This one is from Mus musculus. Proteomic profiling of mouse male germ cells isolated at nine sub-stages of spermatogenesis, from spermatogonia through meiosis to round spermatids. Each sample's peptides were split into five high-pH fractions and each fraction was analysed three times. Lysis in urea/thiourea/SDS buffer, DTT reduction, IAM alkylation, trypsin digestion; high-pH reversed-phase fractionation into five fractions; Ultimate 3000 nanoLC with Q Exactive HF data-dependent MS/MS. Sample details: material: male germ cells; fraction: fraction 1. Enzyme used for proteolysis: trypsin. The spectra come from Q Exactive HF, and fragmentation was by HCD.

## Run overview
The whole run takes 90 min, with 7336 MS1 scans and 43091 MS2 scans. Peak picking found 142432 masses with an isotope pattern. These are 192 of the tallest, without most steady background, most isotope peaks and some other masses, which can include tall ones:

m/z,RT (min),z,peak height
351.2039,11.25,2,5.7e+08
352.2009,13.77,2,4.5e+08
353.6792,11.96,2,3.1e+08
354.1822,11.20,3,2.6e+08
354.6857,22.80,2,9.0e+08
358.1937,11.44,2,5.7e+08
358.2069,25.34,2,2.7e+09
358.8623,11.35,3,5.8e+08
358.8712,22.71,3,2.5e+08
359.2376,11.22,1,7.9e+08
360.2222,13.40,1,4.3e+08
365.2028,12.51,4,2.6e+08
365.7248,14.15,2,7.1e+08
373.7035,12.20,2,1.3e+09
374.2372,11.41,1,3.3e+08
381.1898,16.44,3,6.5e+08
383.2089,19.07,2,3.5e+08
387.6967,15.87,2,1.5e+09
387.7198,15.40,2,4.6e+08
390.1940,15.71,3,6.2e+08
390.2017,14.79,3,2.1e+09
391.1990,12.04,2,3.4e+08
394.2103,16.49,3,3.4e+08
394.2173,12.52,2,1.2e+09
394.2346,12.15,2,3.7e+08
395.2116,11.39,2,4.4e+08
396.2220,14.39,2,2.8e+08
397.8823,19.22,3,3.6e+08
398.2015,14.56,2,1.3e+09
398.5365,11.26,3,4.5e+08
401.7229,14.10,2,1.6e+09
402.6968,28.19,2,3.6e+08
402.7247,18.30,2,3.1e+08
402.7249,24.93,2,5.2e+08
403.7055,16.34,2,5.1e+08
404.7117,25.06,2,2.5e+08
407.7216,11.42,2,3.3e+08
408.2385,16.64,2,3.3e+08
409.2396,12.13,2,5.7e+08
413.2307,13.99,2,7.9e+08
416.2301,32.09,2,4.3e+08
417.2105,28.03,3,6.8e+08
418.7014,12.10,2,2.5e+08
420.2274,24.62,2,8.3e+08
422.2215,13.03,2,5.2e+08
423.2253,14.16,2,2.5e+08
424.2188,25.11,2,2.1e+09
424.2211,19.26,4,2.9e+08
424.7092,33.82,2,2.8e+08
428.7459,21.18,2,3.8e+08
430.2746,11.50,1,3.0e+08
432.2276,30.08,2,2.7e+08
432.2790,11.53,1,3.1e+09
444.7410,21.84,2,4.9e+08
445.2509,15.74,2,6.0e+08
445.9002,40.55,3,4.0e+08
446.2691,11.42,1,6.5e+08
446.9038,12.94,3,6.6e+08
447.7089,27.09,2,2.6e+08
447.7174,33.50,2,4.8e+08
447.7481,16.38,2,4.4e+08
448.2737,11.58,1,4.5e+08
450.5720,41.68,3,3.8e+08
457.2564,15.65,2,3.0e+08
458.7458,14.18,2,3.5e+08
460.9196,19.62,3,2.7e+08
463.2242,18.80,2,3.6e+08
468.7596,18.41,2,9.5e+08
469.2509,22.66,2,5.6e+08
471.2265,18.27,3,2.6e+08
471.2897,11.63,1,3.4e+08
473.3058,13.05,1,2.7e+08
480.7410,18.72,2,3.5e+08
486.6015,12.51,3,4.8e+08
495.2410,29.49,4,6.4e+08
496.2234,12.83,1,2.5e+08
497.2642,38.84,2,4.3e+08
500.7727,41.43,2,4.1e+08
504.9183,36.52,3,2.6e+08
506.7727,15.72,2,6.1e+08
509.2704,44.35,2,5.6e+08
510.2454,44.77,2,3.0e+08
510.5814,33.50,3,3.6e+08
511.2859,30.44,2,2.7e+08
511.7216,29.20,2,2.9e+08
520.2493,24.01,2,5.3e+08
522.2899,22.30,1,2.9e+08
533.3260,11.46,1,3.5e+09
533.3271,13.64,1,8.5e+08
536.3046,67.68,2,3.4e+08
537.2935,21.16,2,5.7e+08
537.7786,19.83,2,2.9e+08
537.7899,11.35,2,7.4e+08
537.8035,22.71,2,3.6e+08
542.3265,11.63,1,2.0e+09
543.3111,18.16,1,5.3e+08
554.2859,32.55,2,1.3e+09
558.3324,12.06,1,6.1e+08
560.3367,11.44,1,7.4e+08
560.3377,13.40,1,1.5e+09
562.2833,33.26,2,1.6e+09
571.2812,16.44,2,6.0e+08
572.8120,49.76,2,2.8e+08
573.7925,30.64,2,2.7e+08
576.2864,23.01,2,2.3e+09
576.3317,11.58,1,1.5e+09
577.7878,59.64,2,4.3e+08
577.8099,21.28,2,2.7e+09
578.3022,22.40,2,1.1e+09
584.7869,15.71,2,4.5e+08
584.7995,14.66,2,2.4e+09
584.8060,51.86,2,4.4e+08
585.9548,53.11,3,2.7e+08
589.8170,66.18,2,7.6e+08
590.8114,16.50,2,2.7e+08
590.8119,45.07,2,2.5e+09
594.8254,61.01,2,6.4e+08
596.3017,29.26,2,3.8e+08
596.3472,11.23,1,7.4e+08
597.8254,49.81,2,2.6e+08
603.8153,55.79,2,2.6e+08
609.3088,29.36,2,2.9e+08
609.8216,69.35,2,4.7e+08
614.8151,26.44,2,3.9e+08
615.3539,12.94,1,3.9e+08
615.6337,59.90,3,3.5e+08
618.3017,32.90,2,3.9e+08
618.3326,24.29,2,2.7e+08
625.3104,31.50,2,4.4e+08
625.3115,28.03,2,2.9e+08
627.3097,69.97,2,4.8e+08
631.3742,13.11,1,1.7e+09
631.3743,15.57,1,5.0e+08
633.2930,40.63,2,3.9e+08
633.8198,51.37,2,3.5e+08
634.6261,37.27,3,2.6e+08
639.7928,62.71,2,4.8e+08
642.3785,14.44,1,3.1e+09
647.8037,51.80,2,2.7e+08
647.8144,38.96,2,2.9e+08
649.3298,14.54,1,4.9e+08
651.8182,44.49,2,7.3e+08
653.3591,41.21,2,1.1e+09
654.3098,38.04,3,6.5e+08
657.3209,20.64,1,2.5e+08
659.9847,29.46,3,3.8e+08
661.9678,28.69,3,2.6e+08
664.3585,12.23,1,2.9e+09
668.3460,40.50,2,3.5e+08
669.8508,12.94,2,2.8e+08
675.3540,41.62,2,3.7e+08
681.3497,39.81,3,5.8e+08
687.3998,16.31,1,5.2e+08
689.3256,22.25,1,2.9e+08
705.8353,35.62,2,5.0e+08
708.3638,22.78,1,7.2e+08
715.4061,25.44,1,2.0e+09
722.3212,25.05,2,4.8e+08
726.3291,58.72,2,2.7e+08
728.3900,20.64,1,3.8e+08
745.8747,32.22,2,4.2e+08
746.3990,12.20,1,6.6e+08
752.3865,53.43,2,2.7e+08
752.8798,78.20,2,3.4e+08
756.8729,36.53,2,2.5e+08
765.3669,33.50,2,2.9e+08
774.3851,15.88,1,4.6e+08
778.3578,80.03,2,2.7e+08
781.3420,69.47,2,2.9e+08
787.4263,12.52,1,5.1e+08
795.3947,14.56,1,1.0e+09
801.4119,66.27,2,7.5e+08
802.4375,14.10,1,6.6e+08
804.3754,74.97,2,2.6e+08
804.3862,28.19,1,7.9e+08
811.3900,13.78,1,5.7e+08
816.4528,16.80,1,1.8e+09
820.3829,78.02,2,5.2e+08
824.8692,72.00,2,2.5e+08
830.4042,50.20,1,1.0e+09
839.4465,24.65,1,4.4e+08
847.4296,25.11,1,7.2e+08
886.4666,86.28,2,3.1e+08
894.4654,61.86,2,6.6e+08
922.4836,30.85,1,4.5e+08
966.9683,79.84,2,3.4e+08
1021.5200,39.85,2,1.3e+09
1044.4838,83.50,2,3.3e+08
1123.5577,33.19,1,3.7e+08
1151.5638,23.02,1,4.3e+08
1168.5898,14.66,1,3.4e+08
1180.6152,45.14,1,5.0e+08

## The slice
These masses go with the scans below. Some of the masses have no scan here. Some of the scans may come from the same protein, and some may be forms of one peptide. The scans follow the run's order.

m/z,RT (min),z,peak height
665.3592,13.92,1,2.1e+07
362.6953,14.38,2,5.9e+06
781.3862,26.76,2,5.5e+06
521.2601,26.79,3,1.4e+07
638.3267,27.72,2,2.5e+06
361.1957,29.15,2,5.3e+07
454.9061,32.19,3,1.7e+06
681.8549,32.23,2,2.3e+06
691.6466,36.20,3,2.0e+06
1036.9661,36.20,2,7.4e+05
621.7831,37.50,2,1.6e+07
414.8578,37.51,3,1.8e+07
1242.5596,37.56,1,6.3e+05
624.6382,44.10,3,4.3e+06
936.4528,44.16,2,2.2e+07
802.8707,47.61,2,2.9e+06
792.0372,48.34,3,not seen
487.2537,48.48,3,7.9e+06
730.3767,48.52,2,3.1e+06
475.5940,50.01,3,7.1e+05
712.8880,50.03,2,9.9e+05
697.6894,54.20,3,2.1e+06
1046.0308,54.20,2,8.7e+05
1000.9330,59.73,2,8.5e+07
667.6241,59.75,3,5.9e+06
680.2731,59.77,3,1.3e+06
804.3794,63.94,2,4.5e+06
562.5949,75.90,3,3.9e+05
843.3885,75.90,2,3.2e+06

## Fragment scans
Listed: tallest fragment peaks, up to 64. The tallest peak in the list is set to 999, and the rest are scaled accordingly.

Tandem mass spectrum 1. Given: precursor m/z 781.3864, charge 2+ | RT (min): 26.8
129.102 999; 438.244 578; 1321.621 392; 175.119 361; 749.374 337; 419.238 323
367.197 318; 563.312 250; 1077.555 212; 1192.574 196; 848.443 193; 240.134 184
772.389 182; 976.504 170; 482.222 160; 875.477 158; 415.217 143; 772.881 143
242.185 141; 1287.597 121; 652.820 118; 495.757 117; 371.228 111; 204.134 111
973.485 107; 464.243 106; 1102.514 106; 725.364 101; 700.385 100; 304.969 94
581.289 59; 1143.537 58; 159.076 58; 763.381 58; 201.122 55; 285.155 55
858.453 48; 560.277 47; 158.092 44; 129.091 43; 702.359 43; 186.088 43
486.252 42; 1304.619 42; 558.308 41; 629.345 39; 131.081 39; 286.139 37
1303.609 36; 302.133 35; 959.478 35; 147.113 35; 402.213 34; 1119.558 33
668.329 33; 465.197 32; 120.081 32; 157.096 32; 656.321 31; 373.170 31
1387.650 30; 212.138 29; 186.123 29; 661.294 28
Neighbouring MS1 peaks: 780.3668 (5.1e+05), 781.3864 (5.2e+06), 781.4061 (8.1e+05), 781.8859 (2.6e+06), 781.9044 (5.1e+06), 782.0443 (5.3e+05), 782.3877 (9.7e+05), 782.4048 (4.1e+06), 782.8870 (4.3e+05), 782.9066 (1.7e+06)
Call: GTVGQEDSAAARPFR
Match confidence: 99%
Not ruled out: nothing close
Peaks accounted for:
y1 175.119
y3 419.238
y8 875.477
y8^2 438.244
y9^2 495.757
y10 1119.558
y10^2 560.277
y12 1304.619
y12^2 652.820
y13^2 702.359
b2 159.076
b12 1143.537
b14 1387.650
y1-NH3 158.092
y3-NH3 402.213
y4-NH3 558.308
y5-NH3 629.345
y6-NH3 700.385
y8-NH3 858.453
y9-NH3 973.485
y10-NH3 1102.514
y12-NH3 1287.597
b3-H2O 240.134
a2 131.081
parent-H2O^2 772.389
parent-NH3^2 772.881
internal VGQ 285.155
imm(F) 120.081

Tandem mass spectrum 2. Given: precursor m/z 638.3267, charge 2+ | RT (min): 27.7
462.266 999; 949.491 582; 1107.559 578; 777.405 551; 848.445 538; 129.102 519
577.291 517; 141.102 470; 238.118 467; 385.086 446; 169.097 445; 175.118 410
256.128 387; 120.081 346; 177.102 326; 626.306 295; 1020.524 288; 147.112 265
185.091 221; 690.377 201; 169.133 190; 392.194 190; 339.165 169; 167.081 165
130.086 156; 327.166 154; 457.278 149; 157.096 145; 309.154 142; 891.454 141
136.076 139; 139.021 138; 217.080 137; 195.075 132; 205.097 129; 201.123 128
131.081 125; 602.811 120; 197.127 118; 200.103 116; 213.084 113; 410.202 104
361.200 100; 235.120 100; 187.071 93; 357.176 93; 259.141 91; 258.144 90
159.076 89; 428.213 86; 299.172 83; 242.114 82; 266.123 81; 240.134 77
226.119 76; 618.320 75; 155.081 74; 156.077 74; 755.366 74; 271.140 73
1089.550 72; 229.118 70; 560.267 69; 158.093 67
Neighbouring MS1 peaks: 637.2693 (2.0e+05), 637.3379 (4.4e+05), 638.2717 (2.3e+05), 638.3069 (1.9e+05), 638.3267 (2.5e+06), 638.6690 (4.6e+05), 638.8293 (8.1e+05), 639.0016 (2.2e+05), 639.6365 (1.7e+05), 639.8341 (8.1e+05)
Call: APSATASLN[Deamidated]SVTR
Match confidence: 99%
Not ruled out: nothing close
Peaks accounted for:
y1 175.118
y4 462.266
y5 577.291
y6 690.377
y7 777.405
y8 848.445
y9 949.491
y10 1020.524
y11 1107.559
y12^2 602.811
b2 169.097
b3 256.128
b4 327.166
b5 428.213
y1-NH3 158.093
y2-NH3 259.141
y5-NH3 560.267
y11-H2O 1089.550
b3-H2O 238.118
b4-H2O 309.154
b5-H2O 410.202
a2 141.102
a4 299.172
internal SA-CO 131.081
internal PS-CO 157.096
internal SA 159.076
internal PS-H2O 167.081
internal PS 185.091
internal SL 201.123
internal LN[Deamidated] 229.118
internal PSAT 357.176

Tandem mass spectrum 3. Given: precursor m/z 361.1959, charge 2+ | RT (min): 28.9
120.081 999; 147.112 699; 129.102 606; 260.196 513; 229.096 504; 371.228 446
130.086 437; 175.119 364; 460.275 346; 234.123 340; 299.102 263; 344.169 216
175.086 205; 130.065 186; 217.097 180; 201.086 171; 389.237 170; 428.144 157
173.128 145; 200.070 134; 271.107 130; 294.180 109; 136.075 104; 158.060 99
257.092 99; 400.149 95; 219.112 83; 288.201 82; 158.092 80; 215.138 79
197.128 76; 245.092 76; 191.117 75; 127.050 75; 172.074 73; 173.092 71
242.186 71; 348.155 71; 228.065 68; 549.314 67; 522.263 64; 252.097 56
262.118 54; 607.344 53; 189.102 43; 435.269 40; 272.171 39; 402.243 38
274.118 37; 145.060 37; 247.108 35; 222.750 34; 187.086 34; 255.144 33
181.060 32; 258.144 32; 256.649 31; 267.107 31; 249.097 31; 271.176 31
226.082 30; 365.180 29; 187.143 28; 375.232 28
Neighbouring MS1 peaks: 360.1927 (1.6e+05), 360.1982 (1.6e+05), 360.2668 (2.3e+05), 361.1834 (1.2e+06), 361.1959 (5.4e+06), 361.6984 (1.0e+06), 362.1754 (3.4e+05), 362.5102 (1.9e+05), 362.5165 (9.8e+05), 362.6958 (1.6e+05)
Call: no peptide assigned

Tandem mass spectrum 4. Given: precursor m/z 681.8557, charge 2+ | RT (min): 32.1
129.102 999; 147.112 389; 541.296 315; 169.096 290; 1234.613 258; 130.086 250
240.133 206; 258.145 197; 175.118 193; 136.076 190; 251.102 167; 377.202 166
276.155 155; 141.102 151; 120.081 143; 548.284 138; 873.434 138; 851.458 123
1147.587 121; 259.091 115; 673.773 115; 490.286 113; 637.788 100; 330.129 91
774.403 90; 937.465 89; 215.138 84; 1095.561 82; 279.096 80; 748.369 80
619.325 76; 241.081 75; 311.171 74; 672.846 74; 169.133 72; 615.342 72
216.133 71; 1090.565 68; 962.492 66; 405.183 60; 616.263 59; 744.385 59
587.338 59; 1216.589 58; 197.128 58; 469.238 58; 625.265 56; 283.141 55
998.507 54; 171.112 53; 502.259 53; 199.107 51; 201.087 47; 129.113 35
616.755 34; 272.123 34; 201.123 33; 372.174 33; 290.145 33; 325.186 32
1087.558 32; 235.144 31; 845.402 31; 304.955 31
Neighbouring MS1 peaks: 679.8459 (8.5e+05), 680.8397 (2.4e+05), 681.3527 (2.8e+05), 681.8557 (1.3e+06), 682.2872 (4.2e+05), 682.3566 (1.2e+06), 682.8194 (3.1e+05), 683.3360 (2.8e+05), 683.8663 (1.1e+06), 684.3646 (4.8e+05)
Call: KSGGATIEELTEK
Match confidence: 99%
Not ruled out: nothing close
Peaks accounted for:
y1 147.112
y2 276.155
y3 377.202
y4 490.286
y5 619.325
y6 748.369
y8 962.492
y10 1090.565
y11 1147.587
y12 1234.613
b2 216.133
b6 502.259
b7 615.342
b8 744.385
b9 873.434
b11 1087.558
b12 1216.589
y1-H2O 129.102
y1-NH3 130.086
y2-H2O 258.145
b2-NH3 199.107
parent-H2O^2 672.846
internal IEE 372.174

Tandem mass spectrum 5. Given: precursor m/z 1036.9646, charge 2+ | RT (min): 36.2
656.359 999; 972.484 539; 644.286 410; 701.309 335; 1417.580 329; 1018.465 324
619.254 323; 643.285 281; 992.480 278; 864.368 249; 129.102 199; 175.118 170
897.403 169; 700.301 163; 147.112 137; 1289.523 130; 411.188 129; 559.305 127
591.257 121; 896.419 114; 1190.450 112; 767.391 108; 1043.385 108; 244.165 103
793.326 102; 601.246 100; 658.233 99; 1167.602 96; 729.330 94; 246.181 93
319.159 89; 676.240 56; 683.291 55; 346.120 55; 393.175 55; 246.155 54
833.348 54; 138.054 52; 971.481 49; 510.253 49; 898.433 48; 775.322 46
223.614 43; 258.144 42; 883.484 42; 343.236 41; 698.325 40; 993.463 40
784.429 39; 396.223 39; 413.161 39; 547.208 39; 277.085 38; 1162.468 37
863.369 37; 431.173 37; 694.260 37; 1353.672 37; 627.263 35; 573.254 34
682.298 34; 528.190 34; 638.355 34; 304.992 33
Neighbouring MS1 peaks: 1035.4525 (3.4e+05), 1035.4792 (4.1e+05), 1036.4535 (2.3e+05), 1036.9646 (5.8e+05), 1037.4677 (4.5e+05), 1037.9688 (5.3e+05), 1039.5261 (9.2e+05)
Call: MSNSQGDGEHFVQPPSEVK
Match confidence: 99%
Not ruled out: nothing close
Peaks accounted for:
y1 147.112
y2 246.181
y5 559.305
y6 656.359
y7 784.429
y8 883.484
y10 1167.602
y12 1353.672
b10 1043.385
b11 1190.450
b12 1289.523
b13 1417.580
y1-H2O 129.102
y6-H2O 638.355
y7-NH3 767.391
internal PPSE 411.188
internal PPSEV 510.253

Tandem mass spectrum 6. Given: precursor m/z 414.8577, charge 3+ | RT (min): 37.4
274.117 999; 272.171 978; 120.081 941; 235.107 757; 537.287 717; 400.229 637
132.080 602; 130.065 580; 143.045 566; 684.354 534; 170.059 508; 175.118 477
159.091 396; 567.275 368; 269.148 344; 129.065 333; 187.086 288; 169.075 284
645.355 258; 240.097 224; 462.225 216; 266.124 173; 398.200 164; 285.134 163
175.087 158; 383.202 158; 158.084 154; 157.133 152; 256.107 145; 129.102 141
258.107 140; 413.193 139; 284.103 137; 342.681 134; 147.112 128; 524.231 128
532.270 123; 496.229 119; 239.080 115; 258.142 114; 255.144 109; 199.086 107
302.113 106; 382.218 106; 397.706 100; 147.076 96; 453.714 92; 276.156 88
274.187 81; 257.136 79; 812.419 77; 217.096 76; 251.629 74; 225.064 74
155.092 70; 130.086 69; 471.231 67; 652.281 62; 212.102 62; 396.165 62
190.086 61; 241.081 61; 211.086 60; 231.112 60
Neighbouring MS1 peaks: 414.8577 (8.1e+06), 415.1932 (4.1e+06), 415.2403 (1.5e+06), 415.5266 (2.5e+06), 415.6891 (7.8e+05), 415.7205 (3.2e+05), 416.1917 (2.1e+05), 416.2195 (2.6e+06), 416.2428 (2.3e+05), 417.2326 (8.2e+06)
Call: DWEQFHQPR
Match confidence: 99%
Not ruled out: nothing close
Peaks accounted for:
y1 175.118
y2 272.171
y3 400.229
y4 537.287
y4^2 269.148
y5 684.354
y5^2 342.681
y6 812.419
y7^2 471.231
b2 302.113
y2-NH3 255.144
y3-H2O 382.218
y3-NH3 383.202
y6-NH3^2 398.200
y7-H2O^2 462.225
b2-H2O 284.103
a2 274.117
internal EQ-H2O 240.097
internal FH-CO 257.136
internal EQ 258.107
internal HQ 266.124
internal FH 285.134
internal QFH 413.193
imm(F) 120.081
imm(W) 159.091

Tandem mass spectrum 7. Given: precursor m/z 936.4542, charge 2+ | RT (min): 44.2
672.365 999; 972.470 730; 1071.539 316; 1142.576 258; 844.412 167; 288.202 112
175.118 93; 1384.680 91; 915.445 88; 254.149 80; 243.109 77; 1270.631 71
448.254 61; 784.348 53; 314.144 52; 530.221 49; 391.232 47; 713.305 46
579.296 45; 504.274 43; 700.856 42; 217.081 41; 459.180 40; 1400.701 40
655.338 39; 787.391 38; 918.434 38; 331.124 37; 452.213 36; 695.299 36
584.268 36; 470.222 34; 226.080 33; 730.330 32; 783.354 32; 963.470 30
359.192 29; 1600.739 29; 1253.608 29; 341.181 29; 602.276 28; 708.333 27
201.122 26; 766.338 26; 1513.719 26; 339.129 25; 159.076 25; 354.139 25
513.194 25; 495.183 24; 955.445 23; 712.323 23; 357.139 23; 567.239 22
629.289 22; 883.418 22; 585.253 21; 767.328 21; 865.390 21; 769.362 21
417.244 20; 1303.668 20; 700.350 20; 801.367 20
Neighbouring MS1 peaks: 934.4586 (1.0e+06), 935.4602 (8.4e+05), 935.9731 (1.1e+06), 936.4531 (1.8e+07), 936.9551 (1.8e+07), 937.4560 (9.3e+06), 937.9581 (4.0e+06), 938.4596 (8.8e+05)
Call: GTISENQAVGAGDPASELR
Match confidence: 99%
Not ruled out: nothing close
Peaks accounted for:
y1 175.118
y2 288.202
y3 417.244
y4 504.274
y6 672.365
y7 787.391
y8 844.412
y9 915.445
y10 972.470
y11 1071.539
y12 1142.576
y13 1270.631
y14 1384.680
y15 1513.719
y16 1600.739
b2 159.076
b4 359.192
b6 602.276
b7 730.330
b8 801.367
y6-NH3 655.338
y10-NH3 955.445
y13-NH3 1253.608
b3-H2O 254.149
b4-H2O 341.181
b5-H2O 470.222
b6-H2O 584.268
b6-NH3 585.253
b7-H2O 712.323
b7-NH3 713.305
b8-H2O 783.354
b8-NH3 784.348
b9-NH3 883.418
internal IS 201.122
internal SE 217.081
internal NQ 243.109
internal NQA 314.144
internal SEN 331.124
internal SENQ 459.180

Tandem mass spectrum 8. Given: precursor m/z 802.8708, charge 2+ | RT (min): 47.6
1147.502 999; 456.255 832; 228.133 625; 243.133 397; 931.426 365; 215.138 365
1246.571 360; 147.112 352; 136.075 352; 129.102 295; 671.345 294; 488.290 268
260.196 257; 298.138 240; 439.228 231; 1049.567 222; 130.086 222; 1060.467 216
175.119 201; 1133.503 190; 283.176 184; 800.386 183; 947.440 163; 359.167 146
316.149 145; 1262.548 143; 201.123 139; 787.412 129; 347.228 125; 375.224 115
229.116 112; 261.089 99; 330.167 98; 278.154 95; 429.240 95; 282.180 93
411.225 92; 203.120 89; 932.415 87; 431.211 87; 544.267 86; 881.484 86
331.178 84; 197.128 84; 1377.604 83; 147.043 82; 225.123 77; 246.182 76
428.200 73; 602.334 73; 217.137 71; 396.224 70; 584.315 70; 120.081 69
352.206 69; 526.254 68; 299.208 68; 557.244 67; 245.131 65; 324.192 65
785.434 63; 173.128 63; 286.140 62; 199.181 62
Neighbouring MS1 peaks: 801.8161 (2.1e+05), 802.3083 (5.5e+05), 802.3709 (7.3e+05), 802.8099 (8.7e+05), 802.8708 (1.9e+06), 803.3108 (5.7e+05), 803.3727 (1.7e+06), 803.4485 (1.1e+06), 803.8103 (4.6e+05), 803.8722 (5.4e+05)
Call: GGLMVSEMESQPPSR
Match confidence: 99%
Not ruled out: nothing close
Peaks accounted for:
y1 175.119
y4 456.255
y5 584.315
y6 671.345
y7 800.386
y8 931.426
y9 1060.467
y10 1147.502
y11 1246.571
y12 1377.604
b3 228.133
y4-NH3 439.228
internal VSE-H2O 298.138
internal VSE 316.149

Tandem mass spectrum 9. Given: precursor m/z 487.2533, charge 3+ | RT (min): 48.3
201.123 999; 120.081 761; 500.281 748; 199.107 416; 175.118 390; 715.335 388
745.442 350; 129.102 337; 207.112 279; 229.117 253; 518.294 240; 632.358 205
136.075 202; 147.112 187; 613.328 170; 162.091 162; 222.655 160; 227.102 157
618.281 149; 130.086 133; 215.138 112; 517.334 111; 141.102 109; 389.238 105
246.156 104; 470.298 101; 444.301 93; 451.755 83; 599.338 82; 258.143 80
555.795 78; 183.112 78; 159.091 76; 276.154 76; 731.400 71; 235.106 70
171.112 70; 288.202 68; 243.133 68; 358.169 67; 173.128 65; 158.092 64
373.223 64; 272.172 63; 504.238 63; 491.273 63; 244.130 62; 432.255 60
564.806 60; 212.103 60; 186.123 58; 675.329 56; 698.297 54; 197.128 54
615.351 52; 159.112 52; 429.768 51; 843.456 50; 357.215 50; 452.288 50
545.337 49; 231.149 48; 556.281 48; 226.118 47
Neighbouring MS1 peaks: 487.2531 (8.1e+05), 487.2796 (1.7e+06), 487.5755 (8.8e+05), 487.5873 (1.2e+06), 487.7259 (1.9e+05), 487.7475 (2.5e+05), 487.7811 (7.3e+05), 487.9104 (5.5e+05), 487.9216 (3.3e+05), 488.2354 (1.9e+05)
Call: FSPEPTLEDIRR
Match confidence: 99%
Not ruled out: nothing close
Peaks accounted for:
y1 175.118
y3 444.301
y3^2 222.655
y7^2 451.755
y8^2 500.281
y9^2 564.806
y10^2 613.328
b2 235.106
y1-NH3 158.092
y8-H2O^2 491.273
y9-H2O^2 555.795
a2 207.112
imm(F) 120.081
Probable co-eluting peptide: DLLDKLEK, charge 2, m/z 487.28; its peaks: y1 147.112, b2 229.117, y2 276.154, y3 389.238, y4 517.334, y5 632.358, y6 745.442

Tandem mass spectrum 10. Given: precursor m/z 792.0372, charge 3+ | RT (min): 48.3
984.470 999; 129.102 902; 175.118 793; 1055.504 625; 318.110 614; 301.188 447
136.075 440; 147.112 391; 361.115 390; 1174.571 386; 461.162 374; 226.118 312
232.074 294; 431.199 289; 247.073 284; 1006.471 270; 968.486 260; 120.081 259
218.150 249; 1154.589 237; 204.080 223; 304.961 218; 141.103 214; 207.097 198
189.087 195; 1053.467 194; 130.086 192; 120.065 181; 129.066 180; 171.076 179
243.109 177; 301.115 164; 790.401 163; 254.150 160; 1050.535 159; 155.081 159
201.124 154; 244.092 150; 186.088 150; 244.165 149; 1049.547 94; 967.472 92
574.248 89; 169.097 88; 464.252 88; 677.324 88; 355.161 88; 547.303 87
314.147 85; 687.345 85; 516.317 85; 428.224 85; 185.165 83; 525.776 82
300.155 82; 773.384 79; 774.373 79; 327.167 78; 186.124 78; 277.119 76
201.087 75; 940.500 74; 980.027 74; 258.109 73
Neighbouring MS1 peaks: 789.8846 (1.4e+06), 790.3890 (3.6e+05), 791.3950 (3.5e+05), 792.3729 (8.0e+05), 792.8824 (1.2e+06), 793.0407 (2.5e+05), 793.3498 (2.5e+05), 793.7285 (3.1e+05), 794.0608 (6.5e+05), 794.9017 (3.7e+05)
Compared with scan 7, the neutral mass is about 502.20 Da heavier. Moved by the same mass: scan 7's y1 to 677.324 (y6 here), y2 to 790.401 (y7 here), y4 to 1006.471 (y9 here), y6 to 1174.571 (y11 here).
Call: GTISENQAVGAGDPASELRDQAST
Match confidence: 90%
Not ruled out: nothing close
Peaks accounted for:
y1 120.065
y2 207.097
y6 677.324
y7 790.401
y9 1006.471
y11 1174.571
y2-H2O 189.087
y7-NH3 773.384
b3-H2O 254.150
a3 244.165

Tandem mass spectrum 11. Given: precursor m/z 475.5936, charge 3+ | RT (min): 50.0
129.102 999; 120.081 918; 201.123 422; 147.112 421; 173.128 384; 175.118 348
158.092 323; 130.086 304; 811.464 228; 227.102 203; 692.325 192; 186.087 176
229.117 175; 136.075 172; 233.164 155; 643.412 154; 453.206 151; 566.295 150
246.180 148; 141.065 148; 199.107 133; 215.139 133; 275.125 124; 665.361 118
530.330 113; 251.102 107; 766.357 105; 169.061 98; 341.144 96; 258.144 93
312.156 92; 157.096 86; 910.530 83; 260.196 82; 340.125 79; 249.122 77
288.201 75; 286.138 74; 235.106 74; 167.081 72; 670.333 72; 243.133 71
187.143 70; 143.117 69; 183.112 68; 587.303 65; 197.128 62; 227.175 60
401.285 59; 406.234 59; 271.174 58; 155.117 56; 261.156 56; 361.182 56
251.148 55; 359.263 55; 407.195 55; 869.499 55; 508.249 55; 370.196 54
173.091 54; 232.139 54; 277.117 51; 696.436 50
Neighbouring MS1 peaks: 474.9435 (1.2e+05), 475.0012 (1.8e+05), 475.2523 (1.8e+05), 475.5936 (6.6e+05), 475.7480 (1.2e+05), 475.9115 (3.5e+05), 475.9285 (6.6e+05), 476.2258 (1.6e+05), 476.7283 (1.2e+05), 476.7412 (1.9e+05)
Call: NADLTVN[Deamidated]SHLIVK
Match confidence: 99%
Not ruled out: nothing close
Peaks accounted for:
y1 147.112
y2 246.180
y3 359.263
y6 696.436
y7 811.464
y7^2 406.234
y8 910.530
b2 186.087
y1-H2O 129.102
y1-NH3 130.086
b2-NH3 169.061
a2 158.092
internal N[Deamidated]SH 340.125
internal N[Deamidated]SHL 453.206

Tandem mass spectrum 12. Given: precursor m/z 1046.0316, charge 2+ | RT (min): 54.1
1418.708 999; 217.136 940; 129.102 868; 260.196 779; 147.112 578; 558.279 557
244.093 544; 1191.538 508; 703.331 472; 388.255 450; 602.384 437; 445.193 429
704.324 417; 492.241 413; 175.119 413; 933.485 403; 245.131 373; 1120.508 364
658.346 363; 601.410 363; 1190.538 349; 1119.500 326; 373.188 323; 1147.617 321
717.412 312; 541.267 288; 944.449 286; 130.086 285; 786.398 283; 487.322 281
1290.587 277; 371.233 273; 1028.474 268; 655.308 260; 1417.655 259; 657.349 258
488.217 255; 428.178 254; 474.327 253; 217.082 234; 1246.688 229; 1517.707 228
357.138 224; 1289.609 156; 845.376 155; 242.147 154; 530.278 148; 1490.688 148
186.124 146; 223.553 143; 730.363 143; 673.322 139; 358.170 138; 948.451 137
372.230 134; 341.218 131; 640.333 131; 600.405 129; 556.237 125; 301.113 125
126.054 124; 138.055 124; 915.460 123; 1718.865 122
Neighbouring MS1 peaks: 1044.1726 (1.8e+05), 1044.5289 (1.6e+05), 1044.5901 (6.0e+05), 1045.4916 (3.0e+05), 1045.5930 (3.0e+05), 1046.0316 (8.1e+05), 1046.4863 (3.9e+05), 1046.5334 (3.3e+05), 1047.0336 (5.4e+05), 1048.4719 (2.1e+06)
Call: MIQDGKGDVTITN[Deamidated]DGATILK
Match confidence: 95%
Not ruled out: nothing close
Peaks accounted for:
y1 147.112
y2 260.196
y4 474.327
y6 602.384
y7 717.412
y9 933.485
y11 1147.617
y12 1246.688
y17 1718.865
b2 245.131
b3 373.188
b4 488.217
b8 845.376
b9 944.449
y1-H2O 129.102
y1-NH3 130.086
y18-NH3^2 915.460
b10-NH3 1028.474
a2 217.136
internal DGA 244.093
internal QDG 301.113
internal DGKG 358.170
internal ITN[Deamidated]D 445.193

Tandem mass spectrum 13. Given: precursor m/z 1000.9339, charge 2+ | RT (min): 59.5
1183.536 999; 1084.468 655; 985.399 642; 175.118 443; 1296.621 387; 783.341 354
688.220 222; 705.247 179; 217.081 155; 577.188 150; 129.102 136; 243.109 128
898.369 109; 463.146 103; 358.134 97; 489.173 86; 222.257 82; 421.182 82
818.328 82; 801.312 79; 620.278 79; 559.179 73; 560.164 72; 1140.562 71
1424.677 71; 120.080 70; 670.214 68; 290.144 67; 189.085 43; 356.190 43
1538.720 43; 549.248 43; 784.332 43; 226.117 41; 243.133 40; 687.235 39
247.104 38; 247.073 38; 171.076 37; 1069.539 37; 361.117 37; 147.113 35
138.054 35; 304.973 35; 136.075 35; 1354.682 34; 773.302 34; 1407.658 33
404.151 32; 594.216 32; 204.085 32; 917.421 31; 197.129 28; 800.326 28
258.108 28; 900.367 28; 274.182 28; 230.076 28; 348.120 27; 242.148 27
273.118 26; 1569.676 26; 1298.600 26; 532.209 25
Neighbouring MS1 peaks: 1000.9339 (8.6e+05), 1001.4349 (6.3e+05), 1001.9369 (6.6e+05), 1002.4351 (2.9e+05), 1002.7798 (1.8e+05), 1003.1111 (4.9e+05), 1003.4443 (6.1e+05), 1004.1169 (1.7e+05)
Call: TDMDNQIVVSDYAQMDR
Match confidence: 99%
Not ruled out: nothing close
Peaks accounted for:
y1 175.118
y2 290.144
y3 421.182
y4 549.248
y5 620.278
y6 783.341
y7 898.369
y8 985.399
y9 1084.468
y10 1183.536
y11 1296.621
y12 1424.677
y13 1538.720
b2 217.081
b3 348.120
b4 463.146
b5 577.188
b6 705.247
b7 818.328
y2-NH3 273.118
y12-NH3 1407.658
b5-H2O 559.179
b5-NH3 560.164
b6-H2O 687.235
b6-NH3 688.220
b7-H2O 800.326
b7-NH3 801.312
b8-NH3 900.367
a2 189.085
internal DN 230.076
internal QI 242.148
internal NQ 243.109
internal DM 247.073
internal NQI 356.190
internal DNQ 358.134
internal MDN 361.117
internal MDNQ 489.173
imm(Y) 136.075

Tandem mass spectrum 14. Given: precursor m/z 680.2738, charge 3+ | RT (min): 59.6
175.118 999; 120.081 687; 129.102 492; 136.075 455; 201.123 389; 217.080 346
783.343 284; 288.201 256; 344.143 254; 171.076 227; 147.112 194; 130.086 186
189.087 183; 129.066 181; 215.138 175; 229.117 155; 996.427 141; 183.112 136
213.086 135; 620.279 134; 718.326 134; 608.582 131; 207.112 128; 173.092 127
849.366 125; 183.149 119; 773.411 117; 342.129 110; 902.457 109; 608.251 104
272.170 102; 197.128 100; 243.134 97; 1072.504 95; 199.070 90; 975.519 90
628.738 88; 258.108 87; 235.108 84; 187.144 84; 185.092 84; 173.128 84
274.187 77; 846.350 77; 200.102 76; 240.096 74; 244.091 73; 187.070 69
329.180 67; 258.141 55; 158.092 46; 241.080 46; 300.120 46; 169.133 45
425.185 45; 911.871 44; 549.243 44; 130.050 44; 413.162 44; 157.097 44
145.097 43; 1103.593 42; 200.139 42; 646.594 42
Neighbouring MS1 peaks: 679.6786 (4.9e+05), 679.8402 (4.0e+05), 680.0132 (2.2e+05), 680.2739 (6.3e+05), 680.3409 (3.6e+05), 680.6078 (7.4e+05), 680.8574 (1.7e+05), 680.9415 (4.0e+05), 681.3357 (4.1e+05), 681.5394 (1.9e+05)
Call: TDMDNQIVVSDYAQMDR plus a calcium ion in place of two protons (+37.947 Da), site not determined
Match confidence: 40%
Not ruled out: other [60%]
Peaks accounted for:
y1 175.118
y4 549.243
y5 620.279
y6 783.343
y14^2 846.350
y15^2 911.871
y15^3 608.251
y16^3 646.594
b2 217.080
y1-NH3 158.092
b2-H2O 199.070
a2 189.087
imm(Y) 136.075
y15^3 13C 608.582

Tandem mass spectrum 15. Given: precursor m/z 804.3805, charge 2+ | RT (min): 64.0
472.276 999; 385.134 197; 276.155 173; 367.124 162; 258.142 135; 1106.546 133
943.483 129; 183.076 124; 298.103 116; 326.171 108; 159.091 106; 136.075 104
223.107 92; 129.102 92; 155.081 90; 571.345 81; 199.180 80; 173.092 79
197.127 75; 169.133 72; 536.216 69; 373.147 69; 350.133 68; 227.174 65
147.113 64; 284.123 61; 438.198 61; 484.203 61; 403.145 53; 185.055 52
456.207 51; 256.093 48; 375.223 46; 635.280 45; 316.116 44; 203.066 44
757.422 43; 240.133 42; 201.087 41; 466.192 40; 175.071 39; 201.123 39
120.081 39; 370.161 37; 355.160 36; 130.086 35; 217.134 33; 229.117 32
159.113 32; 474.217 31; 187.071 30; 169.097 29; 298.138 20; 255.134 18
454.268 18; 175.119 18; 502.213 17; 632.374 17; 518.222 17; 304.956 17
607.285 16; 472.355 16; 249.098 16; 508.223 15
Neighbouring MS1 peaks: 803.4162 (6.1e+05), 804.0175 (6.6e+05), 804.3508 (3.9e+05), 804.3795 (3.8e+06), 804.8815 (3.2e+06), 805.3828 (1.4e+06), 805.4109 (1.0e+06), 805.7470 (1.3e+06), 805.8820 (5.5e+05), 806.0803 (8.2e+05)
Call: EADSVYGEWVPVEK
Match confidence: 99%
Not ruled out: nothing close
Peaks accounted for:
y1 147.113
y2 276.155
y3 375.223
y4 472.276
y5 571.345
y6 757.422
y8 943.483
y9 1106.546
b2 201.087
b3 316.116
b4 403.145
b5 502.213
y1-H2O 129.102
y1-NH3 130.086
y2-H2O 258.142
y4-H2O 454.268
b2-H2O 183.076
b3-H2O 298.103
b4-H2O 385.134
b5-H2O 484.203
a2 173.092
a5 474.217
internal VP-CO 169.133
internal DS-CO 175.071
internal DS-H2O 185.055
internal AD 187.071
internal VP 197.127
internal VE-CO 201.123
internal DS 203.066
internal VE 229.117
internal PVE 326.171
internal YGE 350.133
internal GEW 373.147
internal YGEW 536.216
imm(Y) 136.075
imm(W) 159.091

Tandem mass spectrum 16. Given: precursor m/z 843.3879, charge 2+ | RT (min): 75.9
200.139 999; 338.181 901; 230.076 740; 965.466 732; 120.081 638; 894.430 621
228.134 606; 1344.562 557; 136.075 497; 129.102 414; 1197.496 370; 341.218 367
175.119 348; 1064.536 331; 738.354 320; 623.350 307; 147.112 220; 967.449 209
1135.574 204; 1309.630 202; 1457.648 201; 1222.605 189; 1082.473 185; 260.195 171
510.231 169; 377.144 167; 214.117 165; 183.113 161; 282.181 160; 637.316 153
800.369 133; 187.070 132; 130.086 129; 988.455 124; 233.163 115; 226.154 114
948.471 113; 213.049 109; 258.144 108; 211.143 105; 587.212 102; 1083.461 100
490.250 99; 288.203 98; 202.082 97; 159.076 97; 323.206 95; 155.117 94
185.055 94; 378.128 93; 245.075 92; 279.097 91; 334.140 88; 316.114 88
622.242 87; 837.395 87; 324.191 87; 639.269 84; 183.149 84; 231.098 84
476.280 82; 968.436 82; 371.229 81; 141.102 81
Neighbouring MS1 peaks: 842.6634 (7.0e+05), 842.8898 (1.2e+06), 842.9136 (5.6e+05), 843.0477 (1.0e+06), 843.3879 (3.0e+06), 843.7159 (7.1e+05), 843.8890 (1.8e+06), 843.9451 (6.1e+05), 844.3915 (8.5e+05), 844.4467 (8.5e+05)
Call: DNFSSAVAGVVEGDYR
Match confidence: 99%
Not ruled out: nothing close
Peaks accounted for:
y1 175.119
y2 338.181
y4 510.231
y5 639.269
y8 894.430
y9 965.466
y10 1064.536
y11 1135.574
y12 1222.605
y13 1309.630
b2 230.076
b3 377.144
b6 622.242
b2-NH3 213.049
a2 202.082
internal SA 159.076
internal EG 187.070
internal VAG 228.134
internal SAV 258.144
internal DY 279.097
imm(F) 120.081
imm(Y) 136.075

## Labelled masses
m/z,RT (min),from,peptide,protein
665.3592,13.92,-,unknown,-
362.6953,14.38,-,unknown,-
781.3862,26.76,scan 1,GTVGQEDSAAARPFR,Dctpp1
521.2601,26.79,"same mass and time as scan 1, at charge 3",GTVGQEDSAAARPFR,Dctpp1
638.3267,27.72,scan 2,APSATASLN[Deamidated]SVTR,Dnajc21
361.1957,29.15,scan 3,unknown,-
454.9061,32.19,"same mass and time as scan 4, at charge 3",KSGGATIEELTEK,Son
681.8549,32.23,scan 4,KSGGATIEELTEK,Son
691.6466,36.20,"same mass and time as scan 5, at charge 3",MSNSQGDGEHFVQPPSEVK,Cfap36
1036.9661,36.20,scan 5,MSNSQGDGEHFVQPPSEVK,Cfap36
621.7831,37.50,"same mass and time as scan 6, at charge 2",DWEQFHQPR,Dctpp1
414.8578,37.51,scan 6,DWEQFHQPR,Dctpp1
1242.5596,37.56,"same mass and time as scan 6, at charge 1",DWEQFHQPR,Dctpp1
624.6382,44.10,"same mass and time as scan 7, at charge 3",GTISENQAVGAGDPASELR,Dctpp1
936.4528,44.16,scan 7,GTISENQAVGAGDPASELR,Dctpp1
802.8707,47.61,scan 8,GGLMVSEMESQPPSR,Prpf40a
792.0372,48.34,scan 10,GTISENQAVGAGDPASELRDQAST,Dctpp1
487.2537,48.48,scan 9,FSPEPTLEDIRR,Dctpp1
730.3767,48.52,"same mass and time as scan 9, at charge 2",FSPEPTLEDIRR,Dctpp1
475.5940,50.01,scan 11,NADLTVN[Deamidated]SHLIVK,Son
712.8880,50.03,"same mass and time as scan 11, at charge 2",NADLTVN[Deamidated]SHLIVK,Son
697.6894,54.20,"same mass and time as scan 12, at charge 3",MIQDGKGDVTITN[Deamidated]DGATILK,Cct4
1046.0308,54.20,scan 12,MIQDGKGDVTITN[Deamidated]DGATILK,Cct4
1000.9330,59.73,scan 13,TDMDNQIVVSDYAQMDR,Cct4
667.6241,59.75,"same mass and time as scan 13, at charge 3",TDMDNQIVVSDYAQMDR,Cct4
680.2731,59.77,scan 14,"TDMDNQIVVSDYAQMDR and a calcium ion in place of two protons (+37.947 Da), position not fixed by the fragments (only a guess)","Cct4, if the peptide is right"
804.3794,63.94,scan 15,EADSVYGEWVPVEK,Son
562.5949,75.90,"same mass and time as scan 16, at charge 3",DNFSSAVAGVVEGDYR,Bbs2
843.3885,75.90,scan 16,DNFSSAVAGVVEGDYR,Bbs2

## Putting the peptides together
- Scans 1, 6, 7, 9 and 10: 5 peptides of dCTP pyrophosphatase 1 (Dctpp1, Q9QY93). These scans cover residues 10-36, 46-54 and 147-170 of its 170 residues.
- Scans 4, 11 and 15: 3 peptides of Protein SON (Son, Q9QX47). These scans cover residues 1560-1572, 2114-2126 and 2205-2218 of its 2444 residues.
- Scans 12 and 13: 2 peptides of T-complex protein 1 subunit delta (Cct4, P80315). These scans cover residues 60-79 and 258-274 of its 539 residues. Scan 14 may belong here too.